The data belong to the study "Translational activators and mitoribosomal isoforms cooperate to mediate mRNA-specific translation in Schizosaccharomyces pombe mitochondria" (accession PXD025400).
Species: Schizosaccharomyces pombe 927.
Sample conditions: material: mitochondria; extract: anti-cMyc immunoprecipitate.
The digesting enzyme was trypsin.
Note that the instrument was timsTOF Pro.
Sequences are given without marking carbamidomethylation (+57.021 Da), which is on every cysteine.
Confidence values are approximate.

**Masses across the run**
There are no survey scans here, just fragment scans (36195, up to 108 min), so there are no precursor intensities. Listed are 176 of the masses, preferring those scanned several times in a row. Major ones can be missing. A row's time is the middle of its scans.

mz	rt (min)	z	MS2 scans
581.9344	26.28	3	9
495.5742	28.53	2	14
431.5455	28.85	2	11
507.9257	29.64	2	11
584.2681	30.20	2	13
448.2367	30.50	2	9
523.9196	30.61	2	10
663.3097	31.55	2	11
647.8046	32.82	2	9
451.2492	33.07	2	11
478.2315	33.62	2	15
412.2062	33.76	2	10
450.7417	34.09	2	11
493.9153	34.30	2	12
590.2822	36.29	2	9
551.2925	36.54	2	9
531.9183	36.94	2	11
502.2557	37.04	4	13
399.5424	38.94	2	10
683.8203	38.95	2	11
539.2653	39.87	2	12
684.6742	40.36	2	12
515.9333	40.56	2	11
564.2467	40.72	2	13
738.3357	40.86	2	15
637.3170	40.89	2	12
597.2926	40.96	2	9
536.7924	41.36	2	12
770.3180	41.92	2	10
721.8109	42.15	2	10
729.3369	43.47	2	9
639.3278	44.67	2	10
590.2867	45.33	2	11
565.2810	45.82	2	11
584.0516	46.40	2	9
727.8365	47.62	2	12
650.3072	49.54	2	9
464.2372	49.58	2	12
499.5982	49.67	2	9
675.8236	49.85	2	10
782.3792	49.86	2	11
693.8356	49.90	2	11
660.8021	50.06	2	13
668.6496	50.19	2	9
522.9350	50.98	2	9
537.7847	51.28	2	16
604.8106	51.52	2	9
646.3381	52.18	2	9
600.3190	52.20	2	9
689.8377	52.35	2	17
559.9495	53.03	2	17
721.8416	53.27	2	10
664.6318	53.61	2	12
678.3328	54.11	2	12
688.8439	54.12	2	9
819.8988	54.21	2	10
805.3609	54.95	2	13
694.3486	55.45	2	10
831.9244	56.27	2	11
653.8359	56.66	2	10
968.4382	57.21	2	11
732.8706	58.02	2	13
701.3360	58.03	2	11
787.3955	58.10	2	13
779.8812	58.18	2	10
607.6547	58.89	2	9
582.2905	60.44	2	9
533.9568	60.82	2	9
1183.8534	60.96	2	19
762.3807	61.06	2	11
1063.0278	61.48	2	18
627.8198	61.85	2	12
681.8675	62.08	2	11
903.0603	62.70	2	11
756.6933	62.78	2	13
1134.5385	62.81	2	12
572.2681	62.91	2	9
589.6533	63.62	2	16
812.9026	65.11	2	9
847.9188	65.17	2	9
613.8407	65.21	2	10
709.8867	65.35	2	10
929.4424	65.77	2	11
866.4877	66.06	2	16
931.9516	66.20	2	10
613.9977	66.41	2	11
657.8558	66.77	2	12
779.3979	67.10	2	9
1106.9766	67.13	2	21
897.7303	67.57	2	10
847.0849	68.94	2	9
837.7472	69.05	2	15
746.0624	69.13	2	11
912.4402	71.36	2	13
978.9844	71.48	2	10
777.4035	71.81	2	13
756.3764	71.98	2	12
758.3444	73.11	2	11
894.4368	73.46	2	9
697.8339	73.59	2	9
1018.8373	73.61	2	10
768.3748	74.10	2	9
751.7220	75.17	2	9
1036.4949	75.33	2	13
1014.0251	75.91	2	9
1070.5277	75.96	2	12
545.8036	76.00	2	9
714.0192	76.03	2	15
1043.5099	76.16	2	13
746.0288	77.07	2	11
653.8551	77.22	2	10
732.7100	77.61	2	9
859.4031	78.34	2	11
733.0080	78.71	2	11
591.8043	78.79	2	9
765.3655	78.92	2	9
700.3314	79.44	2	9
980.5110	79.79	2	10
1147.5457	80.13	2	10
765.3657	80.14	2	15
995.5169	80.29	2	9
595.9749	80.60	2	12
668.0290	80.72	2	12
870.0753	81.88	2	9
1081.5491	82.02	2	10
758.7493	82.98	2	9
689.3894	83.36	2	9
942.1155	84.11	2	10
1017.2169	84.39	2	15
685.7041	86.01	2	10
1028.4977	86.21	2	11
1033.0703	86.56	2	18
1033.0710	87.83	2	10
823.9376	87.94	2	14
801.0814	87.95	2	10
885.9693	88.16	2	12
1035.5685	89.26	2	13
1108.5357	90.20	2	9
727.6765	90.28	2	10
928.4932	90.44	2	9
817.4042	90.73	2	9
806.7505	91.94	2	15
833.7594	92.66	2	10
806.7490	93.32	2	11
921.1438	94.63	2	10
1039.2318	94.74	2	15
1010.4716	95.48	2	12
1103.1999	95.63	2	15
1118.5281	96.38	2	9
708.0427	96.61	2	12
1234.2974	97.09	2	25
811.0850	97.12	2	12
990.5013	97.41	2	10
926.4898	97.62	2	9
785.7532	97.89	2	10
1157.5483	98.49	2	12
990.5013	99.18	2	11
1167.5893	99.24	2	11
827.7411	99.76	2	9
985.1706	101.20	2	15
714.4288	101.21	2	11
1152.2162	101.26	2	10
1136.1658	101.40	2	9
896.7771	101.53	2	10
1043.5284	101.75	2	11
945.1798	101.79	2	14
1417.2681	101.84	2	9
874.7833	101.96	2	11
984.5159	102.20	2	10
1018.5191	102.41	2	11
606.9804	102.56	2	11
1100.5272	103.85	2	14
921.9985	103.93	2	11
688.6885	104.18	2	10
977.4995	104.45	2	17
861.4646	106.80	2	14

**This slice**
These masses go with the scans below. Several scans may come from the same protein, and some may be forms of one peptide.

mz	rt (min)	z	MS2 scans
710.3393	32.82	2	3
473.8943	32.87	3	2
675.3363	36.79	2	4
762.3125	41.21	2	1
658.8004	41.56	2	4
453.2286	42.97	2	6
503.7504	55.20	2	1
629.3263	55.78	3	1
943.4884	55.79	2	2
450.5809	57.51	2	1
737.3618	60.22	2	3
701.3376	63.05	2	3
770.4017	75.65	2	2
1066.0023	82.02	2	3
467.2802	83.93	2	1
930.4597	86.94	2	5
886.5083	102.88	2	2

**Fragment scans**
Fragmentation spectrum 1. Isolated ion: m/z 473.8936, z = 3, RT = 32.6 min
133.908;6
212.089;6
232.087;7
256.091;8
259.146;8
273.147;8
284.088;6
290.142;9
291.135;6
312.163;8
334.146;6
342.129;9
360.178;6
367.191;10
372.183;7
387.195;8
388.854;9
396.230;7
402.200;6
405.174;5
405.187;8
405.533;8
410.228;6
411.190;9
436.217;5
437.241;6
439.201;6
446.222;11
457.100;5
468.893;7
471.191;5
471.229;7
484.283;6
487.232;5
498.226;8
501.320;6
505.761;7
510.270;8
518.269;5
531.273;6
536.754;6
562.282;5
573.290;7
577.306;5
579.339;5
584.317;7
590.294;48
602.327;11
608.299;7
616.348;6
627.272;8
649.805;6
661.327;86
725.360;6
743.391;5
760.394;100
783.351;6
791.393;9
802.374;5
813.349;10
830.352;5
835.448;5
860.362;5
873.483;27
Assigned peaks: 290.142 (y(2) +DR); 405.174 (y(3) +D); 590.294 (y(5) +GK); 661.327 (y(6) +A); 760.394 (y(7) +V); 873.483 (y(8) +L); 437.241 (y(8)²⁺); 372.183 (y(7)-NH3²⁺); 608.299 (y(12)-H2O²⁺); 256.091 (b(3)-H2O)
Match: DASSGELVAGKDDR (prob. 0.90)
From: Mitochondrial import inner membrane translocase subunit tim44 (tim44, O60084)

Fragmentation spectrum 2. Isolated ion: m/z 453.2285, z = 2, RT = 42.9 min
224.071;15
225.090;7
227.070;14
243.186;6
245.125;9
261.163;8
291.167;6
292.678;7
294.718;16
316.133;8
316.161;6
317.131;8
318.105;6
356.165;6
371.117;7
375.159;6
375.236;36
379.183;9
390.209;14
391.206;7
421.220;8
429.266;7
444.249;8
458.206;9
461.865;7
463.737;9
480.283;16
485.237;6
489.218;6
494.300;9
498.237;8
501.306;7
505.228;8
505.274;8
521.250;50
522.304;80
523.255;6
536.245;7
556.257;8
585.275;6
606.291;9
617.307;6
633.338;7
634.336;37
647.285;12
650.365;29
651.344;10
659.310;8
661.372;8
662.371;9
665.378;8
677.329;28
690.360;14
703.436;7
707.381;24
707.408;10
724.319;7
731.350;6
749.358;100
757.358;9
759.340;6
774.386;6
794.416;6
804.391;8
Assigned peaks: 390.209 (y(3) +SQR); 521.250 (y(4) +M); 634.336 (y(5) +I); 749.358 (y(6) +D); 731.350 (b(7)); 617.307 (y(5)-NH3); 498.237 (b(5)-H2O); 585.275 (b(6)-H2O)
Match: GVDIMSQR (prob. 0.99)
From: Mitochondrial import inner membrane translocase subunit tim44 (tim44, O60084)

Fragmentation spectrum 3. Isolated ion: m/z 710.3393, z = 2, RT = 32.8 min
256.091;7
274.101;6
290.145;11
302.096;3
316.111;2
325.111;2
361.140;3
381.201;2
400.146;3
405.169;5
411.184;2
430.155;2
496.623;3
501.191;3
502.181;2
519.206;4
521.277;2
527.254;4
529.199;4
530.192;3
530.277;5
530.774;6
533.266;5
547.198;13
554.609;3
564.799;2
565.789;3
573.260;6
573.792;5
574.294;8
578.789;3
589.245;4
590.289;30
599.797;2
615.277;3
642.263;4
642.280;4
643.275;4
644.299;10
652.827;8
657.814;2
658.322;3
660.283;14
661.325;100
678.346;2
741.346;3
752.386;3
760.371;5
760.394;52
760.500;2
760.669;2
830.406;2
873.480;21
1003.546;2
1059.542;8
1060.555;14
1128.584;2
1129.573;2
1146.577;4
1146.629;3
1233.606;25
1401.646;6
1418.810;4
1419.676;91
The same neutral mass as scan 1, in a different charge state and at about the same time. Recurring here: that scan's y(2), y(3), y(5), y(6), y(7) and y(8).
Assigned peaks: 290.145 (y(2) +DR); 405.169 (y(3) +D); 533.266 (y(4) +K); 590.289 (y(5) +G); 661.325 (y(6) +A); 760.394 (y(7) +V); 873.480 (y(8) +L); 1059.542 (y(10) +GE); 530.277 (y(10)²⁺); 1146.577 (y(11) +S); 573.792 (y(11)²⁺); 1233.606 (y(12) +S); 652.827 (y(13)²⁺ +A); 274.101 (b(3) +DAS); 547.198 (b(6) +SGE); 660.283 (b(7) +L); 573.260 (y(5)-NH3); 644.299 (y(6)-NH3); 256.091 (b(3)-H2O); 400.146 (b(5)-H2O); 642.280 (b(7)-H2O); 741.346 (b(8)-H2O); 519.206 (a(6)); 1419.676 (prec); 530.774 (y(10)²⁺ M+1)
Match: DASSGELVAGKDDR (prob. 0.99)
From: Mitochondrial import inner membrane translocase subunit tim44 (tim44, O60084)

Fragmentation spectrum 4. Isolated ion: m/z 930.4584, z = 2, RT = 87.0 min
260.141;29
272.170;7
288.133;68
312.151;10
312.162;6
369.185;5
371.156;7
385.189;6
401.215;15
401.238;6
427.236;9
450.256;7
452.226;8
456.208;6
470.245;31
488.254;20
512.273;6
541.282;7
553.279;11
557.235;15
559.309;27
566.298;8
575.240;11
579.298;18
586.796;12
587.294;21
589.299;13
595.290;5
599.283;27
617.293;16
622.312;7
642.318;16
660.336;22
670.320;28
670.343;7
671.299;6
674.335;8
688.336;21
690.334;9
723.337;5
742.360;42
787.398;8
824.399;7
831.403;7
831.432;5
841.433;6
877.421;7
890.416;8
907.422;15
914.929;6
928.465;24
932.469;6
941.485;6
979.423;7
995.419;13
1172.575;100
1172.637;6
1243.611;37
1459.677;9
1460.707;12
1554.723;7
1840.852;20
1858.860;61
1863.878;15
Assigned peaks: 450.256 (y(4)); 579.298 (y(5) +E); 742.360 (y(6) +Y); 841.433 (y(7) +V); 928.465 (y(8) +S); 1172.575 (y(10) +PF); 586.796 (y(10)²⁺); 1243.611 (y(11) +A); 622.312 (y(11)²⁺); 1459.677 (y(13) +SE); 288.133 (b(2) +TW); 401.215 (b(3) +L); 488.254 (b(4) +S); 617.293 (b(5) +E); 688.336 (b(6) +A); 932.469 (b(8) +PF); 824.399 (y(7)-NH3); 470.245 (b(4)-H2O); 599.283 (b(5)-H2O); 670.320 (b(6)-H2O); 260.141 (a(2)); 589.299 (a(5)); 660.336 (a(6)); 723.337 (internal PFSVYE)
Match: TWLSEAPFSVYETTTK (prob. 0.99)
From: Mitochondrial import inner membrane translocase subunit tim44 (tim44, O60084)

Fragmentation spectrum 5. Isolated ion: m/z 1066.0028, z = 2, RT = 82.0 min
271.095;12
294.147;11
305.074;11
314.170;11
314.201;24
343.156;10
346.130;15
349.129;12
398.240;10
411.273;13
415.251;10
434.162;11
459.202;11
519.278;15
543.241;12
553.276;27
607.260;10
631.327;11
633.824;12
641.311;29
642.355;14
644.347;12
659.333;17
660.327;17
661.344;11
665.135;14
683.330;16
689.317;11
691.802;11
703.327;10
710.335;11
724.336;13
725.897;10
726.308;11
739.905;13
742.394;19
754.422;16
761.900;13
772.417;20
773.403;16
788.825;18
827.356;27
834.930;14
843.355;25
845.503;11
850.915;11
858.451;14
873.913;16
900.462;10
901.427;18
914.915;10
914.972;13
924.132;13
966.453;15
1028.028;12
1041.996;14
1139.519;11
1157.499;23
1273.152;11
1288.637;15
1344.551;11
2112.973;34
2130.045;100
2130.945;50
Assigned peaks: 683.330 (y(6)); 843.355 (y(7) +C); 1157.499 (y(10) +SQV); 415.251 (b(4)); 659.333 (b(6) +ED); 772.417 (b(7) +I); 1288.637 (b(12)); 1139.519 (y(10)-H2O); 641.311 (b(6)-H2O)
Match: SLLTEDIMASQVCNGM(+15.99)FAK (prob. 0.90)
From: Uncharacterized protein C26H5.07c (SPAC26H5.07c, O13989)

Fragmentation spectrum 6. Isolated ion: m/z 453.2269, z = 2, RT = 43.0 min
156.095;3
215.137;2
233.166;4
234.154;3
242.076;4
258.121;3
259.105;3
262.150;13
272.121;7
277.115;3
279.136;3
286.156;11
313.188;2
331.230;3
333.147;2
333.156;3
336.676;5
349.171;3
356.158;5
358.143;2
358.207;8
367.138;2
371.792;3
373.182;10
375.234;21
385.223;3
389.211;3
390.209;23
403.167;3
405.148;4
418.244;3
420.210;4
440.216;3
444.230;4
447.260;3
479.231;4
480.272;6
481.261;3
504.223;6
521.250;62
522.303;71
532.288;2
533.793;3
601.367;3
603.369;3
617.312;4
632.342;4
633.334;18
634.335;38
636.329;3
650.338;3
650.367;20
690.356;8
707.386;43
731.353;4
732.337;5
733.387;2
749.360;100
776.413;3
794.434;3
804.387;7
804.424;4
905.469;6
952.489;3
The same precursor as scan 2 and at about the same time. Shared peaks include that scan's y(3), y(4), y(5) and y(6).
Assigned peaks: 390.209 (y(3) +SQR); 521.250 (y(4) +M); 634.335 (y(5) +I); 749.360 (y(6) +D); 272.121 (b(3) +GVD); 373.182 (y(3)-NH3); 504.223 (y(4)-NH3); 617.312 (y(5)-NH3); 732.337 (y(6)-NH3)
Match: GVDIMSQR (prob. 0.99)
From: Mitochondrial import inner membrane translocase subunit tim44 (tim44, O60084)

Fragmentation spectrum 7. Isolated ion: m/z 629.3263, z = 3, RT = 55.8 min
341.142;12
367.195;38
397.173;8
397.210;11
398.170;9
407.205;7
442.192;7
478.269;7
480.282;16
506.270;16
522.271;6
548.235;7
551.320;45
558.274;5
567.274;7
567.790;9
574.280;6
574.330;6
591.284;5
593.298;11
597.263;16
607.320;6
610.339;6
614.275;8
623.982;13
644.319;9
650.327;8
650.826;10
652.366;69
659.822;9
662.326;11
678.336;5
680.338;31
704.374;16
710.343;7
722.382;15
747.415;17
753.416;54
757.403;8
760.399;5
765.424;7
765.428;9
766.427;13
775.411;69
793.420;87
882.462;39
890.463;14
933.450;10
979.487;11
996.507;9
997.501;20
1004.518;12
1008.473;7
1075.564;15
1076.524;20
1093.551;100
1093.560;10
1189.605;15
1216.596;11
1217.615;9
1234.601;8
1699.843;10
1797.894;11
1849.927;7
Assigned peaks: 367.195 (y(3) +YGK); 480.282 (y(4) +I); 551.320 (y(5) +A); 652.366 (y(6) +T); 753.416 (y(7) +T); 882.462 (y(8) +E); 996.507 (y(9) +N); 1093.551 (y(10) +P); 506.270 (b(5)); 593.298 (b(6) +S); 680.338 (b(7) +S); 793.420 (b(8) +L); 397.210 (b(8)²⁺); 890.463 (b(9) +P); 1004.518 (b(10) +N); 567.274 (b(11)²⁺ +E); 1234.601 (b(12) +T); 760.399 (b(15)²⁺ +TAI); 979.487 (y(9)-NH3); 1076.524 (y(10)-NH3); 1189.605 (y(11)-NH3); 1699.843 (y(16)-H2O); 1797.894 (y(17)-NH3); 662.326 (b(7)-H2O); 775.411 (b(8)-H2O); 558.274 (b(11)-H2O²⁺); 1216.596 (b(12)-H2O); 659.822 (b(13)-NH3²⁺); 765.424 (a(8)); 442.192 (internal PNET); 614.275 (internal PNETTA)
Match: APTVHSSLPNETTAIYGK (prob. 0.98)
From: Nascent polypeptide-associated complex subunit beta (btf3, Q92371)

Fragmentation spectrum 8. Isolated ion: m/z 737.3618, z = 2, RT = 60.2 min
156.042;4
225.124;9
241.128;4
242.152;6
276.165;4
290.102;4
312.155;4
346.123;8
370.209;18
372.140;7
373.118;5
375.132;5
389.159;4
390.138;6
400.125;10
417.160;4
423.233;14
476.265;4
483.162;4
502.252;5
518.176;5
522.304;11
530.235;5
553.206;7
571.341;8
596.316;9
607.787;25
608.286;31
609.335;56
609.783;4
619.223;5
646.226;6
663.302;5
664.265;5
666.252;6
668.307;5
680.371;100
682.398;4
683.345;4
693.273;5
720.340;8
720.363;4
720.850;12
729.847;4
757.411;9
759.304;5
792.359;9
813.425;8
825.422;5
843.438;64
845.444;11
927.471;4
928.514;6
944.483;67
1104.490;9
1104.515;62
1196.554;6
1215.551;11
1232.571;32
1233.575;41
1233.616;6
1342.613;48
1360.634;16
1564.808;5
Assigned peaks: 276.165 (y(2) +TR); 423.233 (y(3) +F); 522.304 (y(4) +V); 609.335 (y(5) +S); 680.371 (y(6) +A); 843.438 (y(7) +Y); 944.483 (y(8) +T); 1104.515 (y(9) +C); 1232.571 (y(10) +Q); 1360.634 (y(11) +Q); 242.152 (b(2) +IQ); 370.209 (b(3) +Q); 530.235 (b(4) +C); 825.422 (y(7)-H2O); 1215.551 (y(10)-NH3); 607.787 (y(10)-H2O²⁺); 1342.613 (y(11)-H2O); 225.124 (b(2)-NH3); 553.206 (internal QCTY); 608.286 (y(10)-H2O²⁺ M+1); 1233.575 (y(10) M+1)
Match: IQQCTYASVFTR (prob. 0.99)
From: Mitochondrial import inner membrane translocase subunit tim44 (tim44, O60084)

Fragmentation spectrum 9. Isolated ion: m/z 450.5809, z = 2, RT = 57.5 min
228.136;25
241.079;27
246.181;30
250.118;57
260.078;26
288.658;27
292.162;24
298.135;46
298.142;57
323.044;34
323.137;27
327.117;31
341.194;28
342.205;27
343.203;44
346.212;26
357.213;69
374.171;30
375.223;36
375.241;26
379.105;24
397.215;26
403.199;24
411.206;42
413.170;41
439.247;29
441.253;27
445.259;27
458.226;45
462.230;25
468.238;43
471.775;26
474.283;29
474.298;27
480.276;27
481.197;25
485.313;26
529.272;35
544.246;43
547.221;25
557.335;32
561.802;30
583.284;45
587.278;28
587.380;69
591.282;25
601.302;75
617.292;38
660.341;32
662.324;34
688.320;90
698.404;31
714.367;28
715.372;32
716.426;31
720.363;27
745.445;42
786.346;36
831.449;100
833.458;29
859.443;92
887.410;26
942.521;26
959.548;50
Assigned peaks: none made
Match: no confident match

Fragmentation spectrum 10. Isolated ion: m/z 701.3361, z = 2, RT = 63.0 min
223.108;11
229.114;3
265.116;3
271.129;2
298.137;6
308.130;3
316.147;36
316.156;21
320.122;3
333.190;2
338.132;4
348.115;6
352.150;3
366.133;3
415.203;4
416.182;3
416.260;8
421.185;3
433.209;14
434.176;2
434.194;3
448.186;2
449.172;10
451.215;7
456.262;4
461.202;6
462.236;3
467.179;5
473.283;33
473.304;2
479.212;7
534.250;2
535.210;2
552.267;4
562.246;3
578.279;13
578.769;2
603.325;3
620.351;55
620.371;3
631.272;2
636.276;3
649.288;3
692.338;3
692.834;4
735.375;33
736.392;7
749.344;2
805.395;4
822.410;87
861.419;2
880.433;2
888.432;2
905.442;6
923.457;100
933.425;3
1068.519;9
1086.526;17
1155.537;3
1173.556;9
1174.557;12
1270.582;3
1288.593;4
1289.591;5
Assigned peaks: 416.260 (y(4)); 473.283 (y(5) +G); 620.351 (y(6) +F); 735.375 (y(7) +D); 822.410 (y(8) +S); 923.457 (y(9) +T); 462.236 (y(9)²⁺); 1086.526 (y(10) +Y); 1173.556 (y(11) +S); 1288.593 (y(12) +D); 229.114 (b(2) +ID); 316.147 (b(3) +S); 479.212 (b(4) +Y); 456.262 (y(5)-NH3); 603.325 (y(6)-NH3); 805.395 (y(8)-NH3); 905.442 (y(9)-H2O); 1068.519 (y(10)-H2O); 1155.537 (y(11)-H2O); 578.279 (y(11)-H2O²⁺); 578.769 (y(11)-NH3²⁺); 1270.582 (y(12)-H2O); 636.276 (y(12)-NH3²⁺); 298.137 (b(3)-H2O); 461.202 (b(4)-H2O); 562.246 (b(5)-H2O); 649.288 (b(6)-H2O); 451.215 (a(4)); 692.338 (prec-H2O²⁺); 692.834 (prec-NH3²⁺); 265.116 (internal YT); 320.122 (internal DFG); 352.150 (internal SYT); 467.179 (internal DSYT); 1174.557 (y(11) M+1); 1289.591 (y(12) M+1)
Match: IDSYTSDFGGAIR (prob. 0.99)
From: Uncharacterized protein C26H5.07c (SPAC26H5.07c, O13989)

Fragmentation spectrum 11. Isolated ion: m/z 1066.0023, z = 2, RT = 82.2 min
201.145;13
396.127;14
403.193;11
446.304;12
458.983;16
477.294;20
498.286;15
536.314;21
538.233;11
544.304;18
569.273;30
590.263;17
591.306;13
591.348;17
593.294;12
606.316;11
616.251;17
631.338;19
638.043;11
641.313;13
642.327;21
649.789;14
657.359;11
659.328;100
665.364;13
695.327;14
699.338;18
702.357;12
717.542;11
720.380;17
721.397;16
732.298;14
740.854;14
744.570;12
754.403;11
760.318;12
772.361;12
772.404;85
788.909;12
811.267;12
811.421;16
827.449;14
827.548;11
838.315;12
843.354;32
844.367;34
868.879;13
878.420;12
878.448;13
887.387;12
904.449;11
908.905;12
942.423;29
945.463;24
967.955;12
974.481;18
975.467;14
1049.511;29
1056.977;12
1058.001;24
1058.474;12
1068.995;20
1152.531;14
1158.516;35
Same precursor as scan 5 and at about the same time. The peaks in common include that scan's b(6), b(7) and y(7).
Assigned peaks: 569.273 (y(5)); 843.354 (y(7) +CN); 942.423 (y(8) +V); 544.304 (b(5)); 659.328 (b(6) +D); 772.404 (b(7) +I); 974.481 (b(9) +MA); 878.420 (y(8)-CH4SO); 641.313 (b(6)-H2O); 754.403 (b(7)-H2O); 1056.977 (prec-H2O²⁺)
Match: SLLTEDIMASQVCNGM(+15.99)FAK (prob. 0.90)
From: Uncharacterized protein C26H5.07c (SPAC26H5.07c, O13989)

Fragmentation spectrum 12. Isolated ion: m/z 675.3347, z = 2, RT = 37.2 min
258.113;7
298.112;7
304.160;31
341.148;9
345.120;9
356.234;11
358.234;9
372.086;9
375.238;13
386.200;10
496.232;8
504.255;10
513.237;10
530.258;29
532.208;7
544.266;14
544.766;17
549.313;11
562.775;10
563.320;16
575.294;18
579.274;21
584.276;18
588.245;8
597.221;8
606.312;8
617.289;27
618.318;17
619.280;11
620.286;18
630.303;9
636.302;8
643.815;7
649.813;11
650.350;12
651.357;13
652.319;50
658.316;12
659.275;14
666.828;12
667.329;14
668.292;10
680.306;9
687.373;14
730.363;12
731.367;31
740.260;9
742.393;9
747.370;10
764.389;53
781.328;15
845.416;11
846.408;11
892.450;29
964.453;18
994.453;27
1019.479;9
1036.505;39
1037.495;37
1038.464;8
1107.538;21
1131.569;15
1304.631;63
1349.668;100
Assigned peaks: 375.238 (y(3) +LSR); 563.320 (y(5) +TS); 650.350 (y(6) +S); 764.389 (y(7) +N); 892.450 (y(8) +Q); 1036.505 (y(10) +GS); 575.294 (y(11)²⁺ +L); 747.370 (y(7)-NH3); 1019.479 (y(10)-NH3); 1131.569 (y(11)-H2O); 666.828 (prec-NH3²⁺); 1349.668 (prec); 667.329 (prec-NH3²⁺ M+1)
Match: AELGSQNSTSLSR (prob. 0.99)
From: Palmitoyltransferase akr1 (akr1, Q09701)

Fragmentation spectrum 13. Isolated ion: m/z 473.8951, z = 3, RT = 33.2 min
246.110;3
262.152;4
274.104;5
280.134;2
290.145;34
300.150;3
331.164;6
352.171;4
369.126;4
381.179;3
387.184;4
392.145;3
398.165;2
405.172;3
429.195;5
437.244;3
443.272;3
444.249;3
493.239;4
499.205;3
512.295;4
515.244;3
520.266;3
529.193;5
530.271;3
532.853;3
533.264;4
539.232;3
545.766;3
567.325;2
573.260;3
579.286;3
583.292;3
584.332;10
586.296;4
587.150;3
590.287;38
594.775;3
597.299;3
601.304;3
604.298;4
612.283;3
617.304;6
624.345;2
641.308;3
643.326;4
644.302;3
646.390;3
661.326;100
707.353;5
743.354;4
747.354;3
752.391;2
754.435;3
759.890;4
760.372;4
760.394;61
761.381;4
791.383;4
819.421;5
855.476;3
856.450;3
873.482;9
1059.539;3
The same neutral mass as scan 3, at another charge and at about the same time. Shared peaks include that scan's y(3), y(4), y(5), y(6), y(7), y(8), y(10) and y(10)²⁺.
Assigned peaks: 290.145 (y(2) +DR); 405.172 (y(3) +D); 533.264 (y(4) +K); 590.287 (y(5) +G); 661.326 (y(6) +A); 331.164 (y(6)²⁺); 760.394 (y(7) +V); 873.482 (y(8) +L); 437.244 (y(8)²⁺); 1059.539 (y(10) +GE); 530.271 (y(10)²⁺); 617.304 (y(12)²⁺ +SS); 274.104 (b(3) +DAS); 573.260 (y(5)-NH3); 644.302 (y(6)-NH3); 743.354 (y(7)-NH3); 855.476 (y(8)-H2O); 856.450 (y(8)-NH3); 529.193 (b(6)-H2O); 246.110 (a(3)); 387.184 (internal SGEL)
Match: DASSGELVAGKDDR (prob. 0.99)
From: Mitochondrial import inner membrane translocase subunit tim44 (tim44, O60084)

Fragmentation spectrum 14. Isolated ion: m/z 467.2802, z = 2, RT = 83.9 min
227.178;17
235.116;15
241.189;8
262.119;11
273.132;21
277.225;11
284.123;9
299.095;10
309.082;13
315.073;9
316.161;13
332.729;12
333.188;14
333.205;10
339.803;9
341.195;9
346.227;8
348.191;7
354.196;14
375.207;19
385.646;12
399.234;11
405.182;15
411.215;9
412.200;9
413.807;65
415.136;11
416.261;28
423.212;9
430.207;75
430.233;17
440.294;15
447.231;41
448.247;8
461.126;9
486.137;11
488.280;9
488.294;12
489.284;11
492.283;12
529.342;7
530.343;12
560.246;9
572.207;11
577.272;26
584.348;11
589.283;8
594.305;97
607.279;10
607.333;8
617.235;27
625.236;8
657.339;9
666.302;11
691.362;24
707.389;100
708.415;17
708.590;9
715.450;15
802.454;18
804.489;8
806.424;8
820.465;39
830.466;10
Assigned peaks: 333.188 (y(2) +WK); 447.231 (y(3) +N); 594.305 (y(4) +F); 707.389 (y(5) +I); 354.196 (y(5)²⁺); 820.465 (y(6) +L); 227.178 (b(2) +LL); 316.161 (y(2)-NH3); 430.207 (y(3)-NH3); 577.272 (y(4)-NH3); 584.348 (b(5)-NH3)
Match: LLIFNWK (prob. 0.99)
From: Uncharacterized protein C26H5.07c (SPAC26H5.07c, O13989)

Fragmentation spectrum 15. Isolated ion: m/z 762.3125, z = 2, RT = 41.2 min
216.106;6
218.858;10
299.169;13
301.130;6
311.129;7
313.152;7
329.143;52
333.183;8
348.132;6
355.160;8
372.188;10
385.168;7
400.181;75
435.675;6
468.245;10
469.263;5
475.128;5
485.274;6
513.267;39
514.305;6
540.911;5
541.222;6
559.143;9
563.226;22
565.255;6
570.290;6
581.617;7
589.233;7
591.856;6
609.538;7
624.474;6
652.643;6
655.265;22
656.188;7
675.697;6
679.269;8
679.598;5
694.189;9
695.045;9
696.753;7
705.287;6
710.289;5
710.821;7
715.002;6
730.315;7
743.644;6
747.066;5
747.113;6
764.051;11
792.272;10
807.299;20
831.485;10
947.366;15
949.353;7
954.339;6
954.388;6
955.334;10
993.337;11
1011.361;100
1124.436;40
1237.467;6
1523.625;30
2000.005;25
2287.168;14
Assigned peaks: 333.183 (y(3) +GEK); 563.226 (y(5) +DD); 807.299 (y(7) +ED); 954.339 (y(8) +M(+15.99)); 1011.361 (y(9) +G); 1124.436 (y(10) +I); 655.265 (y(12)²⁺ +NA); 329.143 (b(3) +DVN); 400.181 (b(4) +A); 513.267 (b(5) +I); 570.290 (b(6) +G); 947.366 (y(9)-CH4SO); 993.337 (y(9)-H2O); 589.233 (y(11)-H2O²⁺); 311.129 (b(3)-H2O); 372.188 (a(4)); 485.274 (a(5)); 730.315 (prec-CH4SO²⁺); 1523.625 (prec); 299.169 (internal NAI); 475.128 (internal EDDD)
Match: DVNAIGM(+15.99)EDDDGEK (prob. 0.99)
From: Uncharacterized protein C26H5.07c (SPAC26H5.07c, O13989)

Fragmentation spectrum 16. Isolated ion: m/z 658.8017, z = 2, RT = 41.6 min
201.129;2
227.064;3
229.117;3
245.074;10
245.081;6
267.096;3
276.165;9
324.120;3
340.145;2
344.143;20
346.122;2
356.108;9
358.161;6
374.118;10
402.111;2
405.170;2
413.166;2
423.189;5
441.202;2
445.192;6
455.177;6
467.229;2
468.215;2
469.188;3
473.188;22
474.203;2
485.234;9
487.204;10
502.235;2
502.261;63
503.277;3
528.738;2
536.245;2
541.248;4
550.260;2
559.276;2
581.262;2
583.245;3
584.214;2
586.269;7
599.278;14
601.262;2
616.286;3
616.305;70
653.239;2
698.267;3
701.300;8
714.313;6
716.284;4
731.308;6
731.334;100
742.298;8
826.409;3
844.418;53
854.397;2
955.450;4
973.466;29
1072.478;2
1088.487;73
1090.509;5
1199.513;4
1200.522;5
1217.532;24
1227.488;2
Assigned peaks: 276.165 (y(2) +TR); 502.261 (y(4) +PE); 616.305 (y(5) +N); 731.334 (y(6) +D); 844.418 (y(7) +L); 973.466 (y(8) +E); 1088.487 (y(9) +D); 1217.532 (y(10) +E); 229.117 (b(2) +VE); 344.143 (b(3) +D); 473.188 (b(4) +E); 586.269 (b(5) +L); 701.300 (b(6) +D); 485.234 (y(4)-NH3); 599.278 (y(5)-NH3); 714.313 (y(6)-NH3); 826.409 (y(7)-H2O); 955.450 (y(8)-H2O); 1199.513 (y(10)-H2O); 1200.522 (y(10)-NH3); 455.177 (b(4)-H2O); 445.192 (a(4)); 356.108 (internal EDE-H2O); 358.161 (internal DEL); 374.118 (internal EDE); 487.204 (internal EDEL)
Match: VEDELDNPETR (prob. 0.99)
From: Mitochondrial import inner membrane translocase subunit tim44 (tim44, O60084)

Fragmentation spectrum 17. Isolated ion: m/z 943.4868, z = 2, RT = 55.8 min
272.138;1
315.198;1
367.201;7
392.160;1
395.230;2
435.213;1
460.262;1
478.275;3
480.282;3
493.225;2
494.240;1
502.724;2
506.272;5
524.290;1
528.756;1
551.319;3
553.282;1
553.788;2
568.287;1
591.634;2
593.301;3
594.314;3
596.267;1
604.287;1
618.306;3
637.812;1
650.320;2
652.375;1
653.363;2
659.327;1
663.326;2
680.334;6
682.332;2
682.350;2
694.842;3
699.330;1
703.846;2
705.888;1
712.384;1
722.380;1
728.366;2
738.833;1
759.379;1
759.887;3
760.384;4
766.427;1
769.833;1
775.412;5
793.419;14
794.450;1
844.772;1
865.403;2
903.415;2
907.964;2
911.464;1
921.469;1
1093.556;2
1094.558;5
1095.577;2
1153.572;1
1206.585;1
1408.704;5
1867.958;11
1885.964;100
Same neutral mass as scan 7, in a different charge state and at about the same time. Shared peaks include that scan's b(7), b(8), b(15)²⁺, y(3), y(4), y(5), y(6) and y(10).
Assigned peaks: 367.201 (y(3) +YGK); 480.282 (y(4) +I); 551.319 (y(5) +A); 652.375 (y(6) +T); 1093.556 (y(10)); 759.379 (y(14)²⁺); 907.964 (y(17)²⁺ +PTV); 506.272 (b(5)); 593.301 (b(6) +S); 680.334 (b(7) +S); 793.419 (b(8) +L); 703.846 (b(14)²⁺); 760.384 (b(15)²⁺ +I); 682.332 (y(13)-NH3²⁺); 775.412 (b(8)-H2O); 494.240 (b(10)-NH3²⁺); 659.327 (b(13)-H2O²⁺); 694.842 (b(14)-H2O²⁺); 478.275 (a(5)); 1885.964 (prec)
Match: APTVHSSLPNETTAIYGK (prob. 0.99)
From: Nascent polypeptide-associated complex subunit beta (btf3, Q92371)

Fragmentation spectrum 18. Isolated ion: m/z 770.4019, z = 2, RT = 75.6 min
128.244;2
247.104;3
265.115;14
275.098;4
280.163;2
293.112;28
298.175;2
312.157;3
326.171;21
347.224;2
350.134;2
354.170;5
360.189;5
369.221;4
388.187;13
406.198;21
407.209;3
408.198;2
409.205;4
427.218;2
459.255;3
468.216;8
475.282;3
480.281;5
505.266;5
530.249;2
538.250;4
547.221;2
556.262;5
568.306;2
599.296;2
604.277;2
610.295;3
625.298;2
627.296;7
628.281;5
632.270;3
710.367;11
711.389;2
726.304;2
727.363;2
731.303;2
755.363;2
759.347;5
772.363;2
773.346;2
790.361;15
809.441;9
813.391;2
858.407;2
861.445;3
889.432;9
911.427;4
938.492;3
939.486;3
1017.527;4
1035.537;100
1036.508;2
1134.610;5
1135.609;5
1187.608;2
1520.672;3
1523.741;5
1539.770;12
Assigned peaks: 480.281 (y(4)); 710.367 (y(6) +TE); 809.441 (y(7) +V); 938.492 (y(8) +E); 1035.537 (y(9) +P); 1134.610 (y(10) +V); 293.112 (b(2) +EY); 406.198 (b(3) +I); 505.266 (b(4) +V); 1017.527 (y(9)-H2O); 275.098 (b(2)-H2O); 388.187 (b(3)-H2O); 265.115 (a(2)); 326.171 (internal VPE); 427.218 (internal PEVT); 556.262 (internal PEVTE); 627.296 (internal PEVTEA); 1135.609 (y(10) M+1)
Match: EYIVPEVTEAYVK (prob. 0.99)
From: Mitochondrial import inner membrane translocase subunit tim44 (tim44, O60084)

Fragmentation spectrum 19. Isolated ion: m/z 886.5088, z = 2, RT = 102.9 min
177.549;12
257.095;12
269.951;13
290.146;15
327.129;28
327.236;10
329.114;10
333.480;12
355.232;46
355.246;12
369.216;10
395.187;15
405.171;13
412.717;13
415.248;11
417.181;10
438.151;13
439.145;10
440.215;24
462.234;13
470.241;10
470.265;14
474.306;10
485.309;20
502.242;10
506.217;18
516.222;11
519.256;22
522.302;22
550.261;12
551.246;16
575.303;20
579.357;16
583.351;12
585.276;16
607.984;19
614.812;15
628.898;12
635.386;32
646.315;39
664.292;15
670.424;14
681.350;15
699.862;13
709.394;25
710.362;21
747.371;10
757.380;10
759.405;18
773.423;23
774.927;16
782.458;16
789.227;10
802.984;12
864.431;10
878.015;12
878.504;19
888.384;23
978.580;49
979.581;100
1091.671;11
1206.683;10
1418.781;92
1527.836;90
Assigned peaks: 522.302 (y(4)); 635.386 (y(5) +I); 782.458 (y(6) +F); 978.580 (y(8) +PV); 1091.671 (y(9) +I); 1206.683 (y(10) +D); 709.394 (y(12)²⁺ +PN); 773.423 (y(13)²⁺ +Q); 355.232 (b(3) +LLQ); 681.350 (b(6) +PND); 1527.836 (y(13)-H2O); 327.236 (a(3)); 327.129 (internal PND); 440.215 (internal PNDI)
Match: LLQPNDIPVFIVTFR (prob. 0.99)
From: Mitochondrial import inner membrane translocase subunit tim44 (tim44, O60084)

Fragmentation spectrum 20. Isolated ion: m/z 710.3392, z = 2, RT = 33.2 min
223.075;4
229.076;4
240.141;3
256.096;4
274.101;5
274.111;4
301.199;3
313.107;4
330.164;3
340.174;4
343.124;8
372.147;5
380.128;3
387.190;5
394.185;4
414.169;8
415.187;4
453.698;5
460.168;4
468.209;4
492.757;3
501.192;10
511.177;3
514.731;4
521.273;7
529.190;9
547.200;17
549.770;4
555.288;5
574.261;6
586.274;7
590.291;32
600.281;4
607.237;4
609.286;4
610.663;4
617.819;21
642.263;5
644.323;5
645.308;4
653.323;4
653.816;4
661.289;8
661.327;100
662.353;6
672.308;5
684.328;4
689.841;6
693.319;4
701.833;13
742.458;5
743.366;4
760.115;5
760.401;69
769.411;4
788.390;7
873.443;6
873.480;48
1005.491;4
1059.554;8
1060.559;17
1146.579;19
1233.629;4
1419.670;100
The same precursor as scan 3 and at about the same time. The peaks in common include that scan's b(6), y(5), y(6), y(7), y(8), y(10), y(11) and y(12).
Assigned peaks: 590.291 (y(5)); 661.327 (y(6) +A); 760.401 (y(7) +V); 873.480 (y(8) +L); 1059.554 (y(10) +GE); 1146.579 (y(11) +S); 1233.629 (y(12) +S); 274.101 (b(3) +DAS); 547.200 (b(6) +SGE); 743.366 (y(7)-NH3); 492.757 (y(9)-H2O²⁺); 521.273 (y(10)-H2O²⁺); 644.323 (y(13)-NH3²⁺); 256.096 (b(3)-H2O); 343.124 (b(4)-H2O); 529.190 (b(6)-H2O); 642.263 (b(7)-H2O); 701.833 (prec-NH3²⁺); 1419.670 (prec); 387.190 (internal SGEL)
Match: DASSGELVAGKDDR (prob. 0.99)
From: Mitochondrial import inner membrane translocase subunit tim44 (tim44, O60084)

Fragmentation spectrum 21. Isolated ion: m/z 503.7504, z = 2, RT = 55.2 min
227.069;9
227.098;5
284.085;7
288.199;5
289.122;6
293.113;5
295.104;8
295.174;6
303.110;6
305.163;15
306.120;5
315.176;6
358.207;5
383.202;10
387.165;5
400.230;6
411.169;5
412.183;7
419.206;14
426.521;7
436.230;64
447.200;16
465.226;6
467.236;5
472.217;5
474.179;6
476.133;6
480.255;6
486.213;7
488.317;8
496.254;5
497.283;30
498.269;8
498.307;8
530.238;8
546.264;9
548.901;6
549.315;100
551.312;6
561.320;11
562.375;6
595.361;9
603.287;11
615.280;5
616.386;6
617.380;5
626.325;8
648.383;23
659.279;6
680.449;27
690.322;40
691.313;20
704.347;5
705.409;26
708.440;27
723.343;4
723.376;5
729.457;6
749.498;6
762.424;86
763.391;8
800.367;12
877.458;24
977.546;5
Assigned peaks: 436.230 (y(3) +NFR); 549.315 (y(4) +I); 648.383 (y(5) +V); 705.409 (y(6) +G); 762.424 (y(7) +G); 877.458 (y(8) +D); 305.163 (y(2)-NH3); 419.206 (y(3)-NH3); 227.069 (b(2)-H2O); 284.085 (b(3)-H2O)
Match: EDGGVINFR (prob. 0.99)
From: Nascent polypeptide-associated complex subunit beta (btf3, Q92371)

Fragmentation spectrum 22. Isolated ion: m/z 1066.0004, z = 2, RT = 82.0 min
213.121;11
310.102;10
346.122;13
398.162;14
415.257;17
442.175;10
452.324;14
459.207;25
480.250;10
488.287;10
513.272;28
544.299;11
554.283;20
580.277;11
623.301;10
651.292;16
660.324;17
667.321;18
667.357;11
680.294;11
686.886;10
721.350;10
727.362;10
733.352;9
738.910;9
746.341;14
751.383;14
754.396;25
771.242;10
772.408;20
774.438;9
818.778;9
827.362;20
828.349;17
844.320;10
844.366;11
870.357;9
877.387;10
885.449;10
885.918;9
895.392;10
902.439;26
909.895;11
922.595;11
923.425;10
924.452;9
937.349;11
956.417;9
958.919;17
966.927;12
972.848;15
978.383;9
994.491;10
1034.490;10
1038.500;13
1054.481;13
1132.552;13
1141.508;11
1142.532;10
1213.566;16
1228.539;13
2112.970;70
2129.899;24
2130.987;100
Assigned peaks: 667.321 (y(6)); 827.362 (y(7) +C); 1054.481 (y(9) +QV); 1141.508 (y(10) +S); 680.294 (y(12)²⁺ +M(+15.99)A); 415.257 (b(4)); 544.299 (b(5) +E); 772.408 (b(7) +DI); 754.396 (b(7)-H2O); 2130.987 (prec)
Match: SLLTEDIM(+15.99)ASQVCNGMFAK (prob. 0.90)
From: Uncharacterized protein C26H5.07c (SPAC26H5.07c, O13989)

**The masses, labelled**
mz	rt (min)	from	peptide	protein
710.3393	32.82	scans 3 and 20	DASSGELVAGKDDR	tim44
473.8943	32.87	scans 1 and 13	DASSGELVAGKDDR	tim44
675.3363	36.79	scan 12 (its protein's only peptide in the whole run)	AELGSQNSTSLSR	akr1 (rests on one peptide)
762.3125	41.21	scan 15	DVNAIGM(+15.99)EDDDGEK	SPAC26H5.07c
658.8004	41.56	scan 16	VEDELDNPETR	tim44
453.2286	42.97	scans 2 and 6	GVDIMSQR	tim44
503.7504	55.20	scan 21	EDGGVINFR	btf3
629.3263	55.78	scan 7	APTVHSSLPNETTAIYGK	btf3
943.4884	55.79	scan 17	APTVHSSLPNETTAIYGK	btf3
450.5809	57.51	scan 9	unassigned	-
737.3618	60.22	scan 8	IQQCTYASVFTR	tim44
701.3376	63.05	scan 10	IDSYTSDFGGAIR	SPAC26H5.07c
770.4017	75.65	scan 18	EYIVPEVTEAYVK	tim44
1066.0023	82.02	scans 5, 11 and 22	SLLTEDIMASQVCNGM(+15.99)FAK	SPAC26H5.07c
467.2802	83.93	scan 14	LLIFNWK	SPAC26H5.07c
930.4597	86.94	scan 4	TWLSEAPFSVYETTTK	tim44
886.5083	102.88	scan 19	LLQPNDIPVFIVTFR	tim44

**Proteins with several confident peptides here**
- Scans 1, 2, 3, 4, 6, 8, 13, 16, 18, 19 and 20: 7 peptides of Mitochondrial import inner membrane translocase subunit tim44 (tim44, O60084). These scans cover residues 291-303, 311-326, 344-366 and 375-411 of its 427 residues.
- Scans 5, 10, 11, 14, 15 and 22: 4 peptides of Uncharacterized protein C26H5.07c (SPAC26H5.07c, O13989). These scans cover residues 27-45 and 56-89 of its 505 residues.
- Scans 7, 17 and 21: 2 peptides of Nascent polypeptide-associated complex subunit beta (btf3, Q92371). These scans cover residues 64-90 of its 151 residues.